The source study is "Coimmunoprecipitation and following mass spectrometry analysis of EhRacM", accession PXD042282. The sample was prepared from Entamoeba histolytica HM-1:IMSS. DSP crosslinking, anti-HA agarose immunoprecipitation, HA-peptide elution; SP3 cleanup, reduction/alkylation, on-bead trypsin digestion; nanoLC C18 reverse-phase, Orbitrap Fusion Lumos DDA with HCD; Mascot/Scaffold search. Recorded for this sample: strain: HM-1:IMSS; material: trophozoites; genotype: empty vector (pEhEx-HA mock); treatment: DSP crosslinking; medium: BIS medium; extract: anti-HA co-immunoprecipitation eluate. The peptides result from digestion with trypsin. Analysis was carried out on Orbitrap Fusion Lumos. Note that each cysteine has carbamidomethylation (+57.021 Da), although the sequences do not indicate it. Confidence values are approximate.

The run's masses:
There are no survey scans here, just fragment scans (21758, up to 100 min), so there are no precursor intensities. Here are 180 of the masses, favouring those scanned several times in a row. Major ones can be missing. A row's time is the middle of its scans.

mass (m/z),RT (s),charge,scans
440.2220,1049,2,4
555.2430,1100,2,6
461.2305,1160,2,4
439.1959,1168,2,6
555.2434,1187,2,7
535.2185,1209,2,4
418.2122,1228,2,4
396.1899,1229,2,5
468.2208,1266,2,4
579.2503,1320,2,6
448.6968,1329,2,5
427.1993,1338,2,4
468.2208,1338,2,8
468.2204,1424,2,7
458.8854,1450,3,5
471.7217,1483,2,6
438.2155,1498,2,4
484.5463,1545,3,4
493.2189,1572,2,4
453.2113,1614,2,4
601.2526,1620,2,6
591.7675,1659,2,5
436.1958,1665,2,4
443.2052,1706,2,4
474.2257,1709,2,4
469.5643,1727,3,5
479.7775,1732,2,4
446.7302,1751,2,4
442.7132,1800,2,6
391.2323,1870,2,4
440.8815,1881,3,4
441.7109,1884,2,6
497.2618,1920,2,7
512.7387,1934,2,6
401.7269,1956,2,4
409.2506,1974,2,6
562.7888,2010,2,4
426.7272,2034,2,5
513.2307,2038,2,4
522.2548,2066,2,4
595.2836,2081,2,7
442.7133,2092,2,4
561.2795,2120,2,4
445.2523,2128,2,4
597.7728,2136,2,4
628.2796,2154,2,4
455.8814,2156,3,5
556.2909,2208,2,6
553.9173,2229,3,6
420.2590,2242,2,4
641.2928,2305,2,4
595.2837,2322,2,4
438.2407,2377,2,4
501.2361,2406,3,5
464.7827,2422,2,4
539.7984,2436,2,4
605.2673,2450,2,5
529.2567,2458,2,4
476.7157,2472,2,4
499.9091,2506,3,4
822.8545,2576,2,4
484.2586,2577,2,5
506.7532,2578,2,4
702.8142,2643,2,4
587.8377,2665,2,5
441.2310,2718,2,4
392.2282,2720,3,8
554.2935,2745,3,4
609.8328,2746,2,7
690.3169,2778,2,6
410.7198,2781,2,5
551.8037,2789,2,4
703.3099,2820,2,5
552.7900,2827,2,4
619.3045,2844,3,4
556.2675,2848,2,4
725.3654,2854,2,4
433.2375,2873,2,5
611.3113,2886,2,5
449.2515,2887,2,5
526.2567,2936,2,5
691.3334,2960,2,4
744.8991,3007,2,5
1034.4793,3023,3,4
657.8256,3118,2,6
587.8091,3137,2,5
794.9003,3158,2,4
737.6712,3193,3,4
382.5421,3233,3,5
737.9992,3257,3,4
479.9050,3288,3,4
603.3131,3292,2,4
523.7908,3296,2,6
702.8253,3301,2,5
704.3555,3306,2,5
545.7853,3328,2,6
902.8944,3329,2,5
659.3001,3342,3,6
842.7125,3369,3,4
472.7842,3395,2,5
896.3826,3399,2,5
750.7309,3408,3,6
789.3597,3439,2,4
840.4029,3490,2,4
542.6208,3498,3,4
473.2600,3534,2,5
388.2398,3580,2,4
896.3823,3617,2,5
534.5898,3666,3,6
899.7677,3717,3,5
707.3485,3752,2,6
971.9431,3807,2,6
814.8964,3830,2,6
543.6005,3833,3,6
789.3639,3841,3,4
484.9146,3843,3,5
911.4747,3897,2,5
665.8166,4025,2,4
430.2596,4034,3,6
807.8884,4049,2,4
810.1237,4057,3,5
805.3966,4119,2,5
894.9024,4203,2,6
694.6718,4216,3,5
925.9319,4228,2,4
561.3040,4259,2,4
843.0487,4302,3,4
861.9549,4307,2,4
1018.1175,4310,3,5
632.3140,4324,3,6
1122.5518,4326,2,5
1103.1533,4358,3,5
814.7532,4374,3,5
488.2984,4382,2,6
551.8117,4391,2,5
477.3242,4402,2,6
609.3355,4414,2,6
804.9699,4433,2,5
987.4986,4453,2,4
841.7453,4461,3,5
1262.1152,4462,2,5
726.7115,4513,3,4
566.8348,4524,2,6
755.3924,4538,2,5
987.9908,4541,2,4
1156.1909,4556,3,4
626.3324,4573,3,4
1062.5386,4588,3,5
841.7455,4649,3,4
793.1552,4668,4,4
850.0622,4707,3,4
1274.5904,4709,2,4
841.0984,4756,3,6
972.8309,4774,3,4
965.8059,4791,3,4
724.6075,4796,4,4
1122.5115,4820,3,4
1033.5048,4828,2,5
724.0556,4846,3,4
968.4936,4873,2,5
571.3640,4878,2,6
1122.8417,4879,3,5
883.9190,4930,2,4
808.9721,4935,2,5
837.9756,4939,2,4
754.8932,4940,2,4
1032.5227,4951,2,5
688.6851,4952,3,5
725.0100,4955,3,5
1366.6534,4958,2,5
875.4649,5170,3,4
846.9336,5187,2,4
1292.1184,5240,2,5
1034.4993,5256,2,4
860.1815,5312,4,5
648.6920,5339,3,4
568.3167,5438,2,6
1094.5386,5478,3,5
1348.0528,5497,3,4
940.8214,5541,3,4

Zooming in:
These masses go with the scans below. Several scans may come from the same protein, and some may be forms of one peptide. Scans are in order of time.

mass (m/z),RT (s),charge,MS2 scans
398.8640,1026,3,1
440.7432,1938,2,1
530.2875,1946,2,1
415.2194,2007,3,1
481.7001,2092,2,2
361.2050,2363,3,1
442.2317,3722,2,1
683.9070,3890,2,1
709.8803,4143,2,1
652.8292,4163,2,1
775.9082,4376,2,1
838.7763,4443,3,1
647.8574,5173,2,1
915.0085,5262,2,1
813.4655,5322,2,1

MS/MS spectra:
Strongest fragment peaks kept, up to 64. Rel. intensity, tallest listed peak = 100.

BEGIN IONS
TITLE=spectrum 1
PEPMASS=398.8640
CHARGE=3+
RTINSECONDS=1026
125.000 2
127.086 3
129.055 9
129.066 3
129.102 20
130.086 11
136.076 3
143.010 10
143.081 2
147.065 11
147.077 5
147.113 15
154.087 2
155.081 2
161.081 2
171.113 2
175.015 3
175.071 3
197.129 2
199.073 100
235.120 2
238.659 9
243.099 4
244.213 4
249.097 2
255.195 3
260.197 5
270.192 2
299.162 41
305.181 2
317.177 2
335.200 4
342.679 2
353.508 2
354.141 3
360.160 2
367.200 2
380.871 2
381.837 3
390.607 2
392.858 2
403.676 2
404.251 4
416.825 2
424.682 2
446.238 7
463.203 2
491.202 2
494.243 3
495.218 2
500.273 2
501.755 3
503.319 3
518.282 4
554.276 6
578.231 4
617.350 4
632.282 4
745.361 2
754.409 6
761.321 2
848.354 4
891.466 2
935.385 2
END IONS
Call: SSEHHVEEIK 99%
Protein: Rhodanese domain-containing protein (EHI_181530, C4M8R5)
Annotated peaks:
- 147.113: y1
- 260.197: y2
- 518.282: y4
- 617.350: y5
- 754.409: y6
- 891.466: y7
- 446.238: y7++
- 554.276: y9++
- 175.071: b2
- 578.231: b5
- 403.676: b7++
- 935.385: b8
- 129.102: y1-H2O
- 130.086: y1-NH3
- 500.273: y4-H2O
- 501.755: y8-H2O++
- 147.077: a2
- 392.858: p-H2O+++
- 354.141: int(SEH)
- 491.202: int(SEHH)
- 495.218: int(HVEE)

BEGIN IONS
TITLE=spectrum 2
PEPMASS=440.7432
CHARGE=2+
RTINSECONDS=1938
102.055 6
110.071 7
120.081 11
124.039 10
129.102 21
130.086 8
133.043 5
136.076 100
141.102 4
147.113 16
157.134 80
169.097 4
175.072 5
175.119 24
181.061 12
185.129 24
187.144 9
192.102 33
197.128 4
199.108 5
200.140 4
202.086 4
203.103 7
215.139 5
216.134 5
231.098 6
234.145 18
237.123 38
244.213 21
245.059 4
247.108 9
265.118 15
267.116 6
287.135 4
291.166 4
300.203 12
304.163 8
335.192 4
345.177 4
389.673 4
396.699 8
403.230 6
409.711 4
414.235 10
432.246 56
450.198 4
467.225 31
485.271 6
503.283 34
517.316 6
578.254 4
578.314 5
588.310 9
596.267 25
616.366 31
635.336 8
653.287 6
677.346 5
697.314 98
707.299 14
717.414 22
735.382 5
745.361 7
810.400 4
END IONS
Call: YTIAPTSK 99%
Protein: Rhodanese domain-containing protein (EHI_181530, C4M8R5)
Annotated peaks:
- 147.113: y1
- 234.145: y2
- 335.192: y3
- 432.246: y4
- 503.283: y5
- 616.366: y6
- 717.414: y7
- 265.118: b2
- 129.102: y1-H2O
- 130.086: y1-NH3
- 216.134: y2-H2O
- 414.235: y4-H2O
- 485.271: y5-H2O
- 247.108: b2-H2O
- 237.123: a2
- 136.076: Imm-Y
Probably mixed in: ALTEYER, 2+, precursor 441.22. Ions: y1 175.119, b2 185.129, y2 304.163, y3 467.225, y4 596.267, y5 697.314, y6 810.400

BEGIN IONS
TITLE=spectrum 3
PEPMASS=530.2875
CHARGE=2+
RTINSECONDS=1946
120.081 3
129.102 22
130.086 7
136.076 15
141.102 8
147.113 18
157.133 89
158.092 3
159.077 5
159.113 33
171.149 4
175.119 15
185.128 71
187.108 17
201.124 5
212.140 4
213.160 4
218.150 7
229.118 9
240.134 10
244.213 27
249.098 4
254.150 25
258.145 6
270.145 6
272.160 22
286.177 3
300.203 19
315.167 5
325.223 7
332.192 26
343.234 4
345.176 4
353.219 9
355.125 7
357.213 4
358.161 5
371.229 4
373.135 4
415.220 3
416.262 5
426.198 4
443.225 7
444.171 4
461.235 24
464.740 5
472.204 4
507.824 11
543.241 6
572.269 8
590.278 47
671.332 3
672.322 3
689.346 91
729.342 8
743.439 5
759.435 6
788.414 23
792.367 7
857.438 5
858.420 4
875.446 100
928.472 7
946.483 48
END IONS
Call: IASVVEENAK 99%
Protein: Rhodanese domain-containing protein (EHI_181530, C4M8R5)
Annotated peaks:
- 147.113: y1
- 218.150: y2
- 332.192: y3
- 461.235: y4
- 590.278: y5
- 689.346: y6
- 345.176: y6++
- 788.414: y7
- 875.446: y8
- 946.483: y9
- 185.128: b2
- 272.160: b3
- 371.229: b4
- 129.102: y1-H2O
- 130.086: y1-NH3
- 201.124: y2-NH3
- 315.167: y3-NH3
- 443.225: y4-H2O
- 572.269: y5-H2O
- 671.332: y6-H2O
- 672.322: y6-NH3
- 857.438: y8-H2O
- 858.420: y8-NH3
- 928.472: y9-H2O
- 464.740: y9-H2O++
- 254.150: b3-H2O
- 353.219: b4-H2O
- 157.133: a2
- 343.234: a4
- 159.077: int(AS)
- 159.113: int(SV-CO)
- 187.108: int(SV)
- 229.118: int(VE)
- 240.134: int(ASV-H2O)
- 258.145: int(ASV)
- 286.177: int(SVV)
- 355.125: int(EEN-H2O)
- 357.213: int(ASVV)
- 358.161: int(VEE)
- 373.135: int(EEN)
- 415.220: int(SVVE)
- 444.171: int(EENA)
- 472.204: int(VEEN)

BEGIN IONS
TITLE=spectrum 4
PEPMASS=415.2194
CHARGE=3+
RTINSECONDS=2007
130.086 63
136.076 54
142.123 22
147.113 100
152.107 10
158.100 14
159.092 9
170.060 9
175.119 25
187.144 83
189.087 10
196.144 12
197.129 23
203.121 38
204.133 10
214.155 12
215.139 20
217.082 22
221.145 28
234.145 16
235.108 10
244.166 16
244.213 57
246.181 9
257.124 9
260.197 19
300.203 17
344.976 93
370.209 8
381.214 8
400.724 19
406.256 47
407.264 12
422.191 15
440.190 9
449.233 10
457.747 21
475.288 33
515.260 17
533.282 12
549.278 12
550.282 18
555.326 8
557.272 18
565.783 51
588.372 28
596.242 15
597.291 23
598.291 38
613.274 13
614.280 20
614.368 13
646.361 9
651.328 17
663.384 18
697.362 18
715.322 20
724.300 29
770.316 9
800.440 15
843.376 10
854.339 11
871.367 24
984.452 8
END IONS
Call: ITDNHQQFIK 99%
Protein: Rhodanese domain-containing protein (EHI_181530, C4M8R5)
Annotated peaks:
- 147.113: y1
- 260.197: y2
- 407.264: y3
- 204.133: y3++
- 663.384: y5
- 800.440: y6
- 400.724: y6++
- 457.747: y7++
- 515.260: y8++
- 565.783: y9++
- 215.139: b2
- 984.452: b8
- 549.278: b9++
- 130.086: y1-NH3
- 646.361: y5-NH3
- 449.233: y7-NH3++
- 557.272: y9-NH3++
- 197.129: b2-H2O
- 187.144: a2

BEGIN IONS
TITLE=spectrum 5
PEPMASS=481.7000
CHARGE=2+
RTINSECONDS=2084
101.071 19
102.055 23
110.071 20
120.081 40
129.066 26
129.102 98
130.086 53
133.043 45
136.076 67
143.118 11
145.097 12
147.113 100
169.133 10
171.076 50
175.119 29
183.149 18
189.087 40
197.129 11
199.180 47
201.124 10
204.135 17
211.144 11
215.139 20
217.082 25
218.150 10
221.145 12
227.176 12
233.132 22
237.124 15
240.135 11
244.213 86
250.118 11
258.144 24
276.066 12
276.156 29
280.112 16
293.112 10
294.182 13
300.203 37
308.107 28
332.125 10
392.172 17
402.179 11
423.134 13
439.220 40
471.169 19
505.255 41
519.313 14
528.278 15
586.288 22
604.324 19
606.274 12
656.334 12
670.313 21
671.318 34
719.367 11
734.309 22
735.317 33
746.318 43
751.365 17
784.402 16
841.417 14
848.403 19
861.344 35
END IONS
Call: TDCFYEK 99%
Protein: Inositol-1-monophosphatase (EHI_175410, C4M3A8)
Annotated peaks:
- 147.113: y1
- 276.156: y2
- 439.220: y3
- 586.288: y4
- 746.318: y5
- 861.344: y6
- 217.082: b2
- 129.102: y1-H2O
- 130.086: y1-NH3
- 258.144: y2-H2O
- 189.087: a2
- 423.134: int(DCF)
- 471.169: int(CFY)
- 102.055: Imm-E
- 120.081: Imm-F
- 133.043: Imm-C(cam)
- 136.076: Imm-Y

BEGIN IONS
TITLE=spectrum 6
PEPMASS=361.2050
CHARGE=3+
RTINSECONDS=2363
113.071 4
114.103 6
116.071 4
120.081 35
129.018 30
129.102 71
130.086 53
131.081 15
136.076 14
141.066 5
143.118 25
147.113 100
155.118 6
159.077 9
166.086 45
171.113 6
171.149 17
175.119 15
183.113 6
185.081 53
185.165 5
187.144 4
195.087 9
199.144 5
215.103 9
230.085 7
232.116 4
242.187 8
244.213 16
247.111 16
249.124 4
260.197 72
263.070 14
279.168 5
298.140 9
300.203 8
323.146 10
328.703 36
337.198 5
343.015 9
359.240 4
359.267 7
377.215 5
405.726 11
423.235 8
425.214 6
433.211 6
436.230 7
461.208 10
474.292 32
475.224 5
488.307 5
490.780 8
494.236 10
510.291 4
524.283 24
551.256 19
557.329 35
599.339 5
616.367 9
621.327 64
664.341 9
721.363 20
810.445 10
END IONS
Call: TGIGHQLDIK 99%
Protein: Soluble calcium-activated nucleotidase 1, putative (EHI_103690, C4LVL3)
Annotated peaks:
- 147.113: y1
- 260.197: y2
- 488.307: y4
- 616.367: y5
- 377.215: y6++
- 810.445: y7
- 405.726: y7++
- 490.780: y9++
- 159.077: b2
- 129.102: y1-H2O
- 130.086: y1-NH3
- 242.187: y2-H2O
- 599.339: y5-NH3
- 141.066: b2-H2O
- 131.081: a2
- 323.146: int(GHQ)
- 436.230: int(IGHQ)
- 494.236: int(HQLD)

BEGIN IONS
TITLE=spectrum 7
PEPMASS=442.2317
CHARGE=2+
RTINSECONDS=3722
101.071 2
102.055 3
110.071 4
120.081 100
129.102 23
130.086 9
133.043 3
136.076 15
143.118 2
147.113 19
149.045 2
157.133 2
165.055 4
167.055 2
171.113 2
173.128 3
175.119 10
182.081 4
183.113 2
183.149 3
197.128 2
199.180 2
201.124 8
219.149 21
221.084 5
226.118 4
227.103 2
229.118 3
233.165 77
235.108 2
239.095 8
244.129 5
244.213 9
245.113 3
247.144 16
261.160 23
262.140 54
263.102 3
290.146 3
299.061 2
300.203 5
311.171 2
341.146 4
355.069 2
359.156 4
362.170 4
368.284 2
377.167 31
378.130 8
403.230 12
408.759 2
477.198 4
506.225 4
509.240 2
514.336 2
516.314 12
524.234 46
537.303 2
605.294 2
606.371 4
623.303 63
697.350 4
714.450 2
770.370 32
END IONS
Call: LFVFDDK 99%
Protein: Soluble calcium-activated nucleotidase 1, putative (EHI_103690, C4LVL3)
Annotated peaks:
- 147.113: y1
- 262.140: y2
- 377.167: y3
- 524.234: y4
- 623.303: y5
- 770.370: y6
- 261.160: b2
- 129.102: y1-H2O
- 130.086: y1-NH3
- 244.129: y2-H2O
- 245.113: y2-NH3
- 359.156: y3-H2O
- 506.225: y4-H2O
- 605.294: y5-H2O
- 233.165: a2
- 219.149: int(FV-CO)
- 235.108: int(FD-CO)
- 247.144: int(FV)
- 263.102: int(FD)
- 362.170: int(VFD)
- 378.130: int(FDD)
- 477.198: int(VFDD)
- 509.240: int(FVFD)
- 120.081: Imm-F

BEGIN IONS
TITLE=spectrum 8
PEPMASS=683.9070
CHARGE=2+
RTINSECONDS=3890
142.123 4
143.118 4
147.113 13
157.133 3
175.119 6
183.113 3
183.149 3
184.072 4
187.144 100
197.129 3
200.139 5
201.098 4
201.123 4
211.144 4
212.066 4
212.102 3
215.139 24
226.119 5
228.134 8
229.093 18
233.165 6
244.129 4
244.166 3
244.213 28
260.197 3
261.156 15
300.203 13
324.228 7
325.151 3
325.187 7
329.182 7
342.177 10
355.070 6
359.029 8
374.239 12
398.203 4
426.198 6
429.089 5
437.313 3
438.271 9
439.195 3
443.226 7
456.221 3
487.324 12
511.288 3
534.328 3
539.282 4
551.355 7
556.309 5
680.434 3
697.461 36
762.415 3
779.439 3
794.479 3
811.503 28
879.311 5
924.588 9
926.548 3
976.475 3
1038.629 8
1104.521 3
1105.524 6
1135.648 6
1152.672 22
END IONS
Call: TINNINPLLLNK 99%
Protein: Inositol-1-monophosphatase (EHI_175410, C4M3A8)
Annotated peaks:
- 147.113: y1
- 261.156: y2
- 374.239: y3
- 487.324: y4
- 697.461: y6
- 811.503: y7
- 924.588: y8
- 1038.629: y9
- 1152.672: y10
- 215.139: b2
- 329.182: b3
- 443.226: b4
- 556.309: b5
- 244.129: y2-NH3
- 680.434: y6-NH3
- 794.479: y7-NH3
- 1135.648: y10-NH3
- 197.129: b2-H2O
- 426.198: b4-NH3
- 539.282: b5-NH3
- 187.144: a2
- 183.149: int(PL-CO)
- 200.139: int(IN-CO)
- 201.098: int(NN-CO)
- 211.144: int(PL)
- 212.102: int(NP)
- 228.134: int(IN)
- 229.093: int(NN)
- 324.228: int(PLL)
- 325.187: int(INP)
- 342.177: int(INN)
- 437.313: int(PLLL)
- 438.271: int(INPL)
- 456.221: int(NNIN)
- 551.355: int(PLLLN)

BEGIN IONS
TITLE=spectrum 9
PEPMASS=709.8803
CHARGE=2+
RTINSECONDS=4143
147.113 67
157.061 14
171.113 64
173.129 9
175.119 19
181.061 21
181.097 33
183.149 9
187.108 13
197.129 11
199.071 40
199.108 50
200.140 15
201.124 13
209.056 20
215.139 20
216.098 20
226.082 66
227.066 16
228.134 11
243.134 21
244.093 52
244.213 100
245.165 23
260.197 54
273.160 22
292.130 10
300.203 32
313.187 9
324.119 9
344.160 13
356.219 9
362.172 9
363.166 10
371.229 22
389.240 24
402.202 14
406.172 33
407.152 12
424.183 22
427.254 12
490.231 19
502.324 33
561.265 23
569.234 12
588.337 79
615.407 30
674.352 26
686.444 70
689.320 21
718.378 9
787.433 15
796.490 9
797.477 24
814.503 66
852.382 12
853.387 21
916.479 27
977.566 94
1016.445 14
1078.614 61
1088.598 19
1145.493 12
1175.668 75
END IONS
Call: ENPTYQALLEIK 99%
Protein: Rhodanese domain-containing protein (EHI_181530, C4M8R5)
Annotated peaks:
- 147.113: y1
- 260.197: y2
- 389.240: y3
- 502.324: y4
- 615.407: y5
- 686.444: y6
- 814.503: y7
- 977.566: y8
- 1078.614: y9
- 1175.668: y10
- 588.337: y10++
- 244.093: b2
- 371.229: y3-H2O
- 796.490: y7-H2O
- 797.477: y7-NH3
- 226.082: b2-H2O
- 227.066: b2-NH3
- 324.119: b3-NH3
- 424.183: b4-H2O
- 216.098: a2
- 171.113: int(PT-CO)
- 181.097: int(PT-H2O)
- 199.108: int(PT)
- 215.139: int(LE-CO)
- 243.134: int(LE)
- 292.130: int(YQ)
- 313.187: int(QAL)
- 344.160: int(PTY-H2O)
- 356.219: int(LLE)
- 362.172: int(PTY)
- 363.166: int(YQA)
- 427.254: int(ALLE)
- 490.231: int(PTYQ)
- 561.265: int(PTYQA)
- 674.352: int(PTYQAL)

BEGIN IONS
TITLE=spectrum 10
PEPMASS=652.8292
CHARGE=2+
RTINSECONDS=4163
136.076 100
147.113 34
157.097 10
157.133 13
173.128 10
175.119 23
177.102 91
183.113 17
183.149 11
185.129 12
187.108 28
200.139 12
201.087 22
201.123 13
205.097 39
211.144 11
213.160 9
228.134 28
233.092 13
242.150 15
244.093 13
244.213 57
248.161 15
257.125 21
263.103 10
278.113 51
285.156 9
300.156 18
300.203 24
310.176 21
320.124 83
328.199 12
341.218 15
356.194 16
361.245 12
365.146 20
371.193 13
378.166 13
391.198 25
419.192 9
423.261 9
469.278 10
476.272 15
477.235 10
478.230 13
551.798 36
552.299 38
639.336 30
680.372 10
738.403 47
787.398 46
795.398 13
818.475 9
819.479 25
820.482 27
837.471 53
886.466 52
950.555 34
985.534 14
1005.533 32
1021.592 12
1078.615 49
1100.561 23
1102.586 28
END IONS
Call: GFDVVSNYLYK 99%
Protein: Soluble calcium-activated nucleotidase 1, putative (EHI_103690, C4LVL3)
Annotated peaks:
- 147.113: y1
- 310.176: y2
- 423.261: y3
- 787.398: y6
- 886.466: y7
- 985.534: y8
- 1100.561: y9
- 205.097: b2
- 320.124: b3
- 419.192: b4
- 177.102: a2
- 391.198: a4
- 365.146: int(SNY)
- 478.230: int(SNYL)
- 136.076: Imm-Y
Probably mixed in: GAVGALVVYDITK, 2+, precursor 653.37. Ions: b3 228.134, y2 248.161, b4 285.156, b5 356.194, y3 361.245, b6 469.278, y4 476.272, y5 639.336, y6 738.403, y7 837.471, y8 950.555, y9 1021.592, y10 1078.615

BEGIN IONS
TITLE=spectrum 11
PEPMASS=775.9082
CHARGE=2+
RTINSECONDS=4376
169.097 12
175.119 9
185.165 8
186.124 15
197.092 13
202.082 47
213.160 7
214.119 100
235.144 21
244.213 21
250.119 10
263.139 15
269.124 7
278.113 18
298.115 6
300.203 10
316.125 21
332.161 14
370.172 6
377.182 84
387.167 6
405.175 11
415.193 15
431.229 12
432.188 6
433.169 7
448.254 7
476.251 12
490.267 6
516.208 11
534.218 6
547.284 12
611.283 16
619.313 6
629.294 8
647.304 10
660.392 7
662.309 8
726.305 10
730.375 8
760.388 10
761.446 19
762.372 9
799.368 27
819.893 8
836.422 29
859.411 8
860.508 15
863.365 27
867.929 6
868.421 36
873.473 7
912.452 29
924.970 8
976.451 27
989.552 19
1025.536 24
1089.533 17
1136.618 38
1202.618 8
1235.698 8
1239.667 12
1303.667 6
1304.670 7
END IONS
Call: NSNVFEVTATDIIK 99%
Protein: Rhodanese domain-containing protein (EHI_181530, C4M8R5)
Annotated peaks:
- 660.392: y6
- 761.446: y7
- 860.508: y8
- 989.552: y9
- 1136.618: y10
- 1235.698: y11
- 202.082: b2
- 316.125: b3
- 415.193: b4
- 298.115: b3-H2O
Probably mixed in: VNYVLPNGYTIILHDTM[+15.9949]TSR, 3+, precursor 775.06. Ions: y1 175.119, b2 214.119, b3 377.182, b4 476.251, y5 611.283, y6 726.305, y7 863.365, y8 976.451, y9 1089.533, y10 1202.618, y11 1303.667

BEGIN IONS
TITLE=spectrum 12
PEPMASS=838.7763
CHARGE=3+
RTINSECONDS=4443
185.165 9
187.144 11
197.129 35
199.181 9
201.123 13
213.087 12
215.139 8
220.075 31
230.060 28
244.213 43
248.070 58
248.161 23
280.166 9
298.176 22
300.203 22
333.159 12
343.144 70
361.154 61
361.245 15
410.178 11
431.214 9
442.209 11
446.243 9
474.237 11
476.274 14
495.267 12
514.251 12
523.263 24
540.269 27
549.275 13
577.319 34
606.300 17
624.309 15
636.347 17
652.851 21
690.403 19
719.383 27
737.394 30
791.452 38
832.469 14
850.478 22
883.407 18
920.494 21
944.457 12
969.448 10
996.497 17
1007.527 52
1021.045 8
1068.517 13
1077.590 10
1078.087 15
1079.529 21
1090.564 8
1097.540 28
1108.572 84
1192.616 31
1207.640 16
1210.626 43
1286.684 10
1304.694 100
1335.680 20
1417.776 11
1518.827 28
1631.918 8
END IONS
Call: CSILGSQHITLPVTSETITDITK 99%
Protein: Rhodanese domain-containing protein (EHI_181530, C4M8R5)
Annotated peaks:
- 248.161: y2
- 361.245: y3
- 476.274: y4
- 577.319: y5
- 690.403: y6
- 791.452: y7
- 920.494: y8
- 1007.527: y9
- 1108.572: y10
- 1207.640: y11
- 1304.694: y12
- 652.851: y12++
- 1417.776: y13
- 1518.827: y14
- 1631.918: y15
- 1021.045: y19++
- 1077.590: y20++
- 248.070: b2
- 361.154: b3
- 474.237: b4
- 883.407: b8
- 442.209: b8++
- 996.497: b9
- 1097.540: b10
- 549.275: b10++
- 1210.626: b11
- 1090.564: y10-H2O
- 1286.684: y12-H2O
- 230.060: b2-H2O
- 343.144: b3-H2O
- 1079.529: b10-H2O
- 540.269: b10-H2O++
- 1192.616: b11-H2O
- 220.075: a2
- 333.159: a3
- 446.243: a4
- 187.144: int(IT-CO)
- 197.129: int(PV)
- 201.123: int(SI)
- 215.139: int(IT)
- 280.166: int(PVT-H2O)
- 298.176: int(PVT)
- 410.178: int(GSQH)
- 431.214: int(SETI)
- 514.251: int(PVTSE)
- 1078.087: y20++ 13C

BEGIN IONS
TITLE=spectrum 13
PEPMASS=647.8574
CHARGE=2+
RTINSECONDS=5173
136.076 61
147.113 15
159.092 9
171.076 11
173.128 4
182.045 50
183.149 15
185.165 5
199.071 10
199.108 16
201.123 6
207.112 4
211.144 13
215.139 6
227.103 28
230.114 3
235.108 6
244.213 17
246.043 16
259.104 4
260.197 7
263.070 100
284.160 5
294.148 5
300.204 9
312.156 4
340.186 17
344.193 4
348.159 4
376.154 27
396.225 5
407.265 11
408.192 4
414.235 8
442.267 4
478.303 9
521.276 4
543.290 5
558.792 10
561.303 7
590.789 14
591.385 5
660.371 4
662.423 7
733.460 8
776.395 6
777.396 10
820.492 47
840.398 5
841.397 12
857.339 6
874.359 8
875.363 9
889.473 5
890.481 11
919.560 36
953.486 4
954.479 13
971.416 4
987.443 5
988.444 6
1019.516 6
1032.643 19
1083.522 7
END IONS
Call: DM[+15.9949]IVSAALAFLK 99%
Protein: Rhodanese domain-containing protein (EHI_181530, C4M8R5)
Annotated peaks:
- 147.113: y1
- 260.197: y2
- 407.265: y3
- 478.303: y4
- 591.385: y5
- 662.423: y6
- 733.460: y7
- 820.492: y8
- 919.560: y9
- 1032.643: y10
- 263.070: b2
- 376.154: b3
- 199.071: b2-CH4SO
- 312.156: b3-CH4SO
- 348.159: a3
- 230.114: int(SAA)

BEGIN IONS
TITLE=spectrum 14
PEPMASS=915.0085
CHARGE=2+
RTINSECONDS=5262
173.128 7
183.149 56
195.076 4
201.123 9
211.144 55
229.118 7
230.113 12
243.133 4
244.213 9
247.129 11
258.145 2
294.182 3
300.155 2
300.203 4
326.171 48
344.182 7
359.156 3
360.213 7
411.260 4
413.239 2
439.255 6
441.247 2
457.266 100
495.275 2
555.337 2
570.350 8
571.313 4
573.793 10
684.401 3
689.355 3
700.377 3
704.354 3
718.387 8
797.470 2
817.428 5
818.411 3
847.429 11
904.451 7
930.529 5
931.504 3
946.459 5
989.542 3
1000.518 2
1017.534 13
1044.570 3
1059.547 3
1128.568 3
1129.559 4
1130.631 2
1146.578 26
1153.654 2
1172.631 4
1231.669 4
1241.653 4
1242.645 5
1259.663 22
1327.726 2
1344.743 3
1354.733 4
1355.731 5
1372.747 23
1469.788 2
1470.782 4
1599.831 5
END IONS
Call: SLGANKFEGIEIIPLDI 99%
Protein: Soluble calcium-activated nucleotidase 1, putative (EHI_103690, C4LVL3)
Annotated peaks:
- 247.129: y2
- 360.213: y3
- 457.266: y4
- 570.350: y5
- 201.123: b2
- 258.145: b3
- 718.387: b7
- 847.429: b8
- 904.451: b9
- 1017.534: b10
- 1146.578: b11
- 573.793: b11++
- 1259.663: b12
- 1372.747: b13
- 1469.788: b14
- 229.118: y2-H2O
- 439.255: y4-H2O
- 700.377: b7-H2O
- 1000.518: b10-NH3
- 1128.568: b11-H2O
- 1129.559: b11-NH3
- 1241.653: b12-H2O
- 1242.645: b12-NH3
- 1354.733: b13-H2O
- 1355.731: b13-NH3
- 173.128: a2
- 989.542: a10
- 1231.669: a12
- 183.149: int(IP-CO)
- 211.144: int(IP)
- 243.133: int(IE)
- 300.155: int(EGI)
- 326.171: int(PLD)
- 413.239: int(GIEI)
- 1470.782: b14 13C

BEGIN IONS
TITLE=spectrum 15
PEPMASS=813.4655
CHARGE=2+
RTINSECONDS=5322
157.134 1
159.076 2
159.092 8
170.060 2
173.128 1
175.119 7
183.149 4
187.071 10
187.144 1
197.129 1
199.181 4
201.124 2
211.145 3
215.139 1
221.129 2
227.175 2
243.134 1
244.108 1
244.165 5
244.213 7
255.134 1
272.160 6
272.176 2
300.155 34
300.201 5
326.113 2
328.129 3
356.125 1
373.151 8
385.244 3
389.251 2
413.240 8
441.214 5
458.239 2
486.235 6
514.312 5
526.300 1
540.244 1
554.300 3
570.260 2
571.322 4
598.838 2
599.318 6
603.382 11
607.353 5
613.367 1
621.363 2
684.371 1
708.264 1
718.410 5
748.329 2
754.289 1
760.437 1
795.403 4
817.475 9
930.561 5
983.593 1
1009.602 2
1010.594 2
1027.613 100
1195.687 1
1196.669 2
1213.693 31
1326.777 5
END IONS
Call: GEIIWPIVDTIITR 99%
Protein: Rhodanese domain-containing protein (EHI_181530, C4M8R5)
Annotated peaks:
- 175.119: y1
- 389.251: y3
- 603.382: y5
- 718.410: y6
- 817.475: y7
- 930.561: y8
- 1027.613: y9
- 514.312: y9++
- 1213.693: y10
- 607.353: y10++
- 1326.777: y11
- 187.071: b2
- 300.155: b3
- 413.240: b4
- 599.318: b5
- 1009.602: y9-H2O
- 1010.594: y9-NH3
- 1195.687: y10-H2O
- 1196.669: y10-NH3
- 598.838: y10-NH3++
- 159.076: a2
- 272.160: a3
- 385.244: a4
- 571.322: a5
- 183.149: int(PI-CO)
- 187.144: int(TI-CO)
- 197.129: int(TI-H2O)
- 199.181: int(II-CO)
- 211.145: int(PI)
- 215.139: int(TI)
- 227.175: int(II)
- 243.134: int(EI)
- 159.092: Imm-W

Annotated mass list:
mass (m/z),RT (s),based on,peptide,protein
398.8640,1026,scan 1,SSEHHVEEIK,Rhodanese domain-containing protein (C4M8R5)
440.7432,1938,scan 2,YTIAPTSK,Rhodanese domain-containing protein (C4M8R5)
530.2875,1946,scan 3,IASVVEENAK,Rhodanese domain-containing protein (C4M8R5)
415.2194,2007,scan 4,ITDNHQQFIK,Rhodanese domain-containing protein (C4M8R5)
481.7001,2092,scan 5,TDCFYEK,Inositol-1-monophosphatase (C4M3A8)
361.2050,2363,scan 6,TGIGHQLDIK,"Soluble calcium-activated nucleotidase 1, putative (C4LVL3)"
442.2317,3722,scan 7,LFVFDDK,"Soluble calcium-activated nucleotidase 1, putative (C4LVL3)"
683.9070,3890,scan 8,TINNINPLLLNK,Inositol-1-monophosphatase (C4M3A8)
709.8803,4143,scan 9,ENPTYQALLEIK,Rhodanese domain-containing protein (C4M8R5)
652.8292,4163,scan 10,GFDVVSNYLYK,"Soluble calcium-activated nucleotidase 1, putative (C4LVL3)"
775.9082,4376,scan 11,NSNVFEVTATDIIK,Rhodanese domain-containing protein (C4M8R5)
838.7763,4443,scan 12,CSILGSQHITLPVTSETITDITK,Rhodanese domain-containing protein (C4M8R5)
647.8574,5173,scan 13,DM[+15.9949]IVSAALAFLK,Rhodanese domain-containing protein (C4M8R5)
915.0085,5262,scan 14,SLGANKFEGIEIIPLDI,"Soluble calcium-activated nucleotidase 1, putative (C4LVL3)"
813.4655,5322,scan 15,GEIIWPIVDTIITR,Rhodanese domain-containing protein (C4M8R5)

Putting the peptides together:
- Scans 1, 2, 3, 4, 9, 11, 12, 13 and 15: 9 peptides of Rhodanese domain-containing protein (EHI_181530, C4M8R5). These scans cover residues 53-62, 69-90, 288-301, 324-346, 369-380, 430-439, 576-587 and 651-660 of its 806 residues.
- Scans 5 and 8: 2 peptides of Inositol-1-monophosphatase (EHI_175410, C4M3A8). These scans cover residues 235-241 and 264-275 of its 295 residues.
- Scans 6, 7, 10 and 14: 4 peptides of Soluble calcium-activated nucleotidase 1, putative (EHI_103690, C4LVL3). These scans cover residues 82-92, 108-124 and 322-338 of its 338 residues.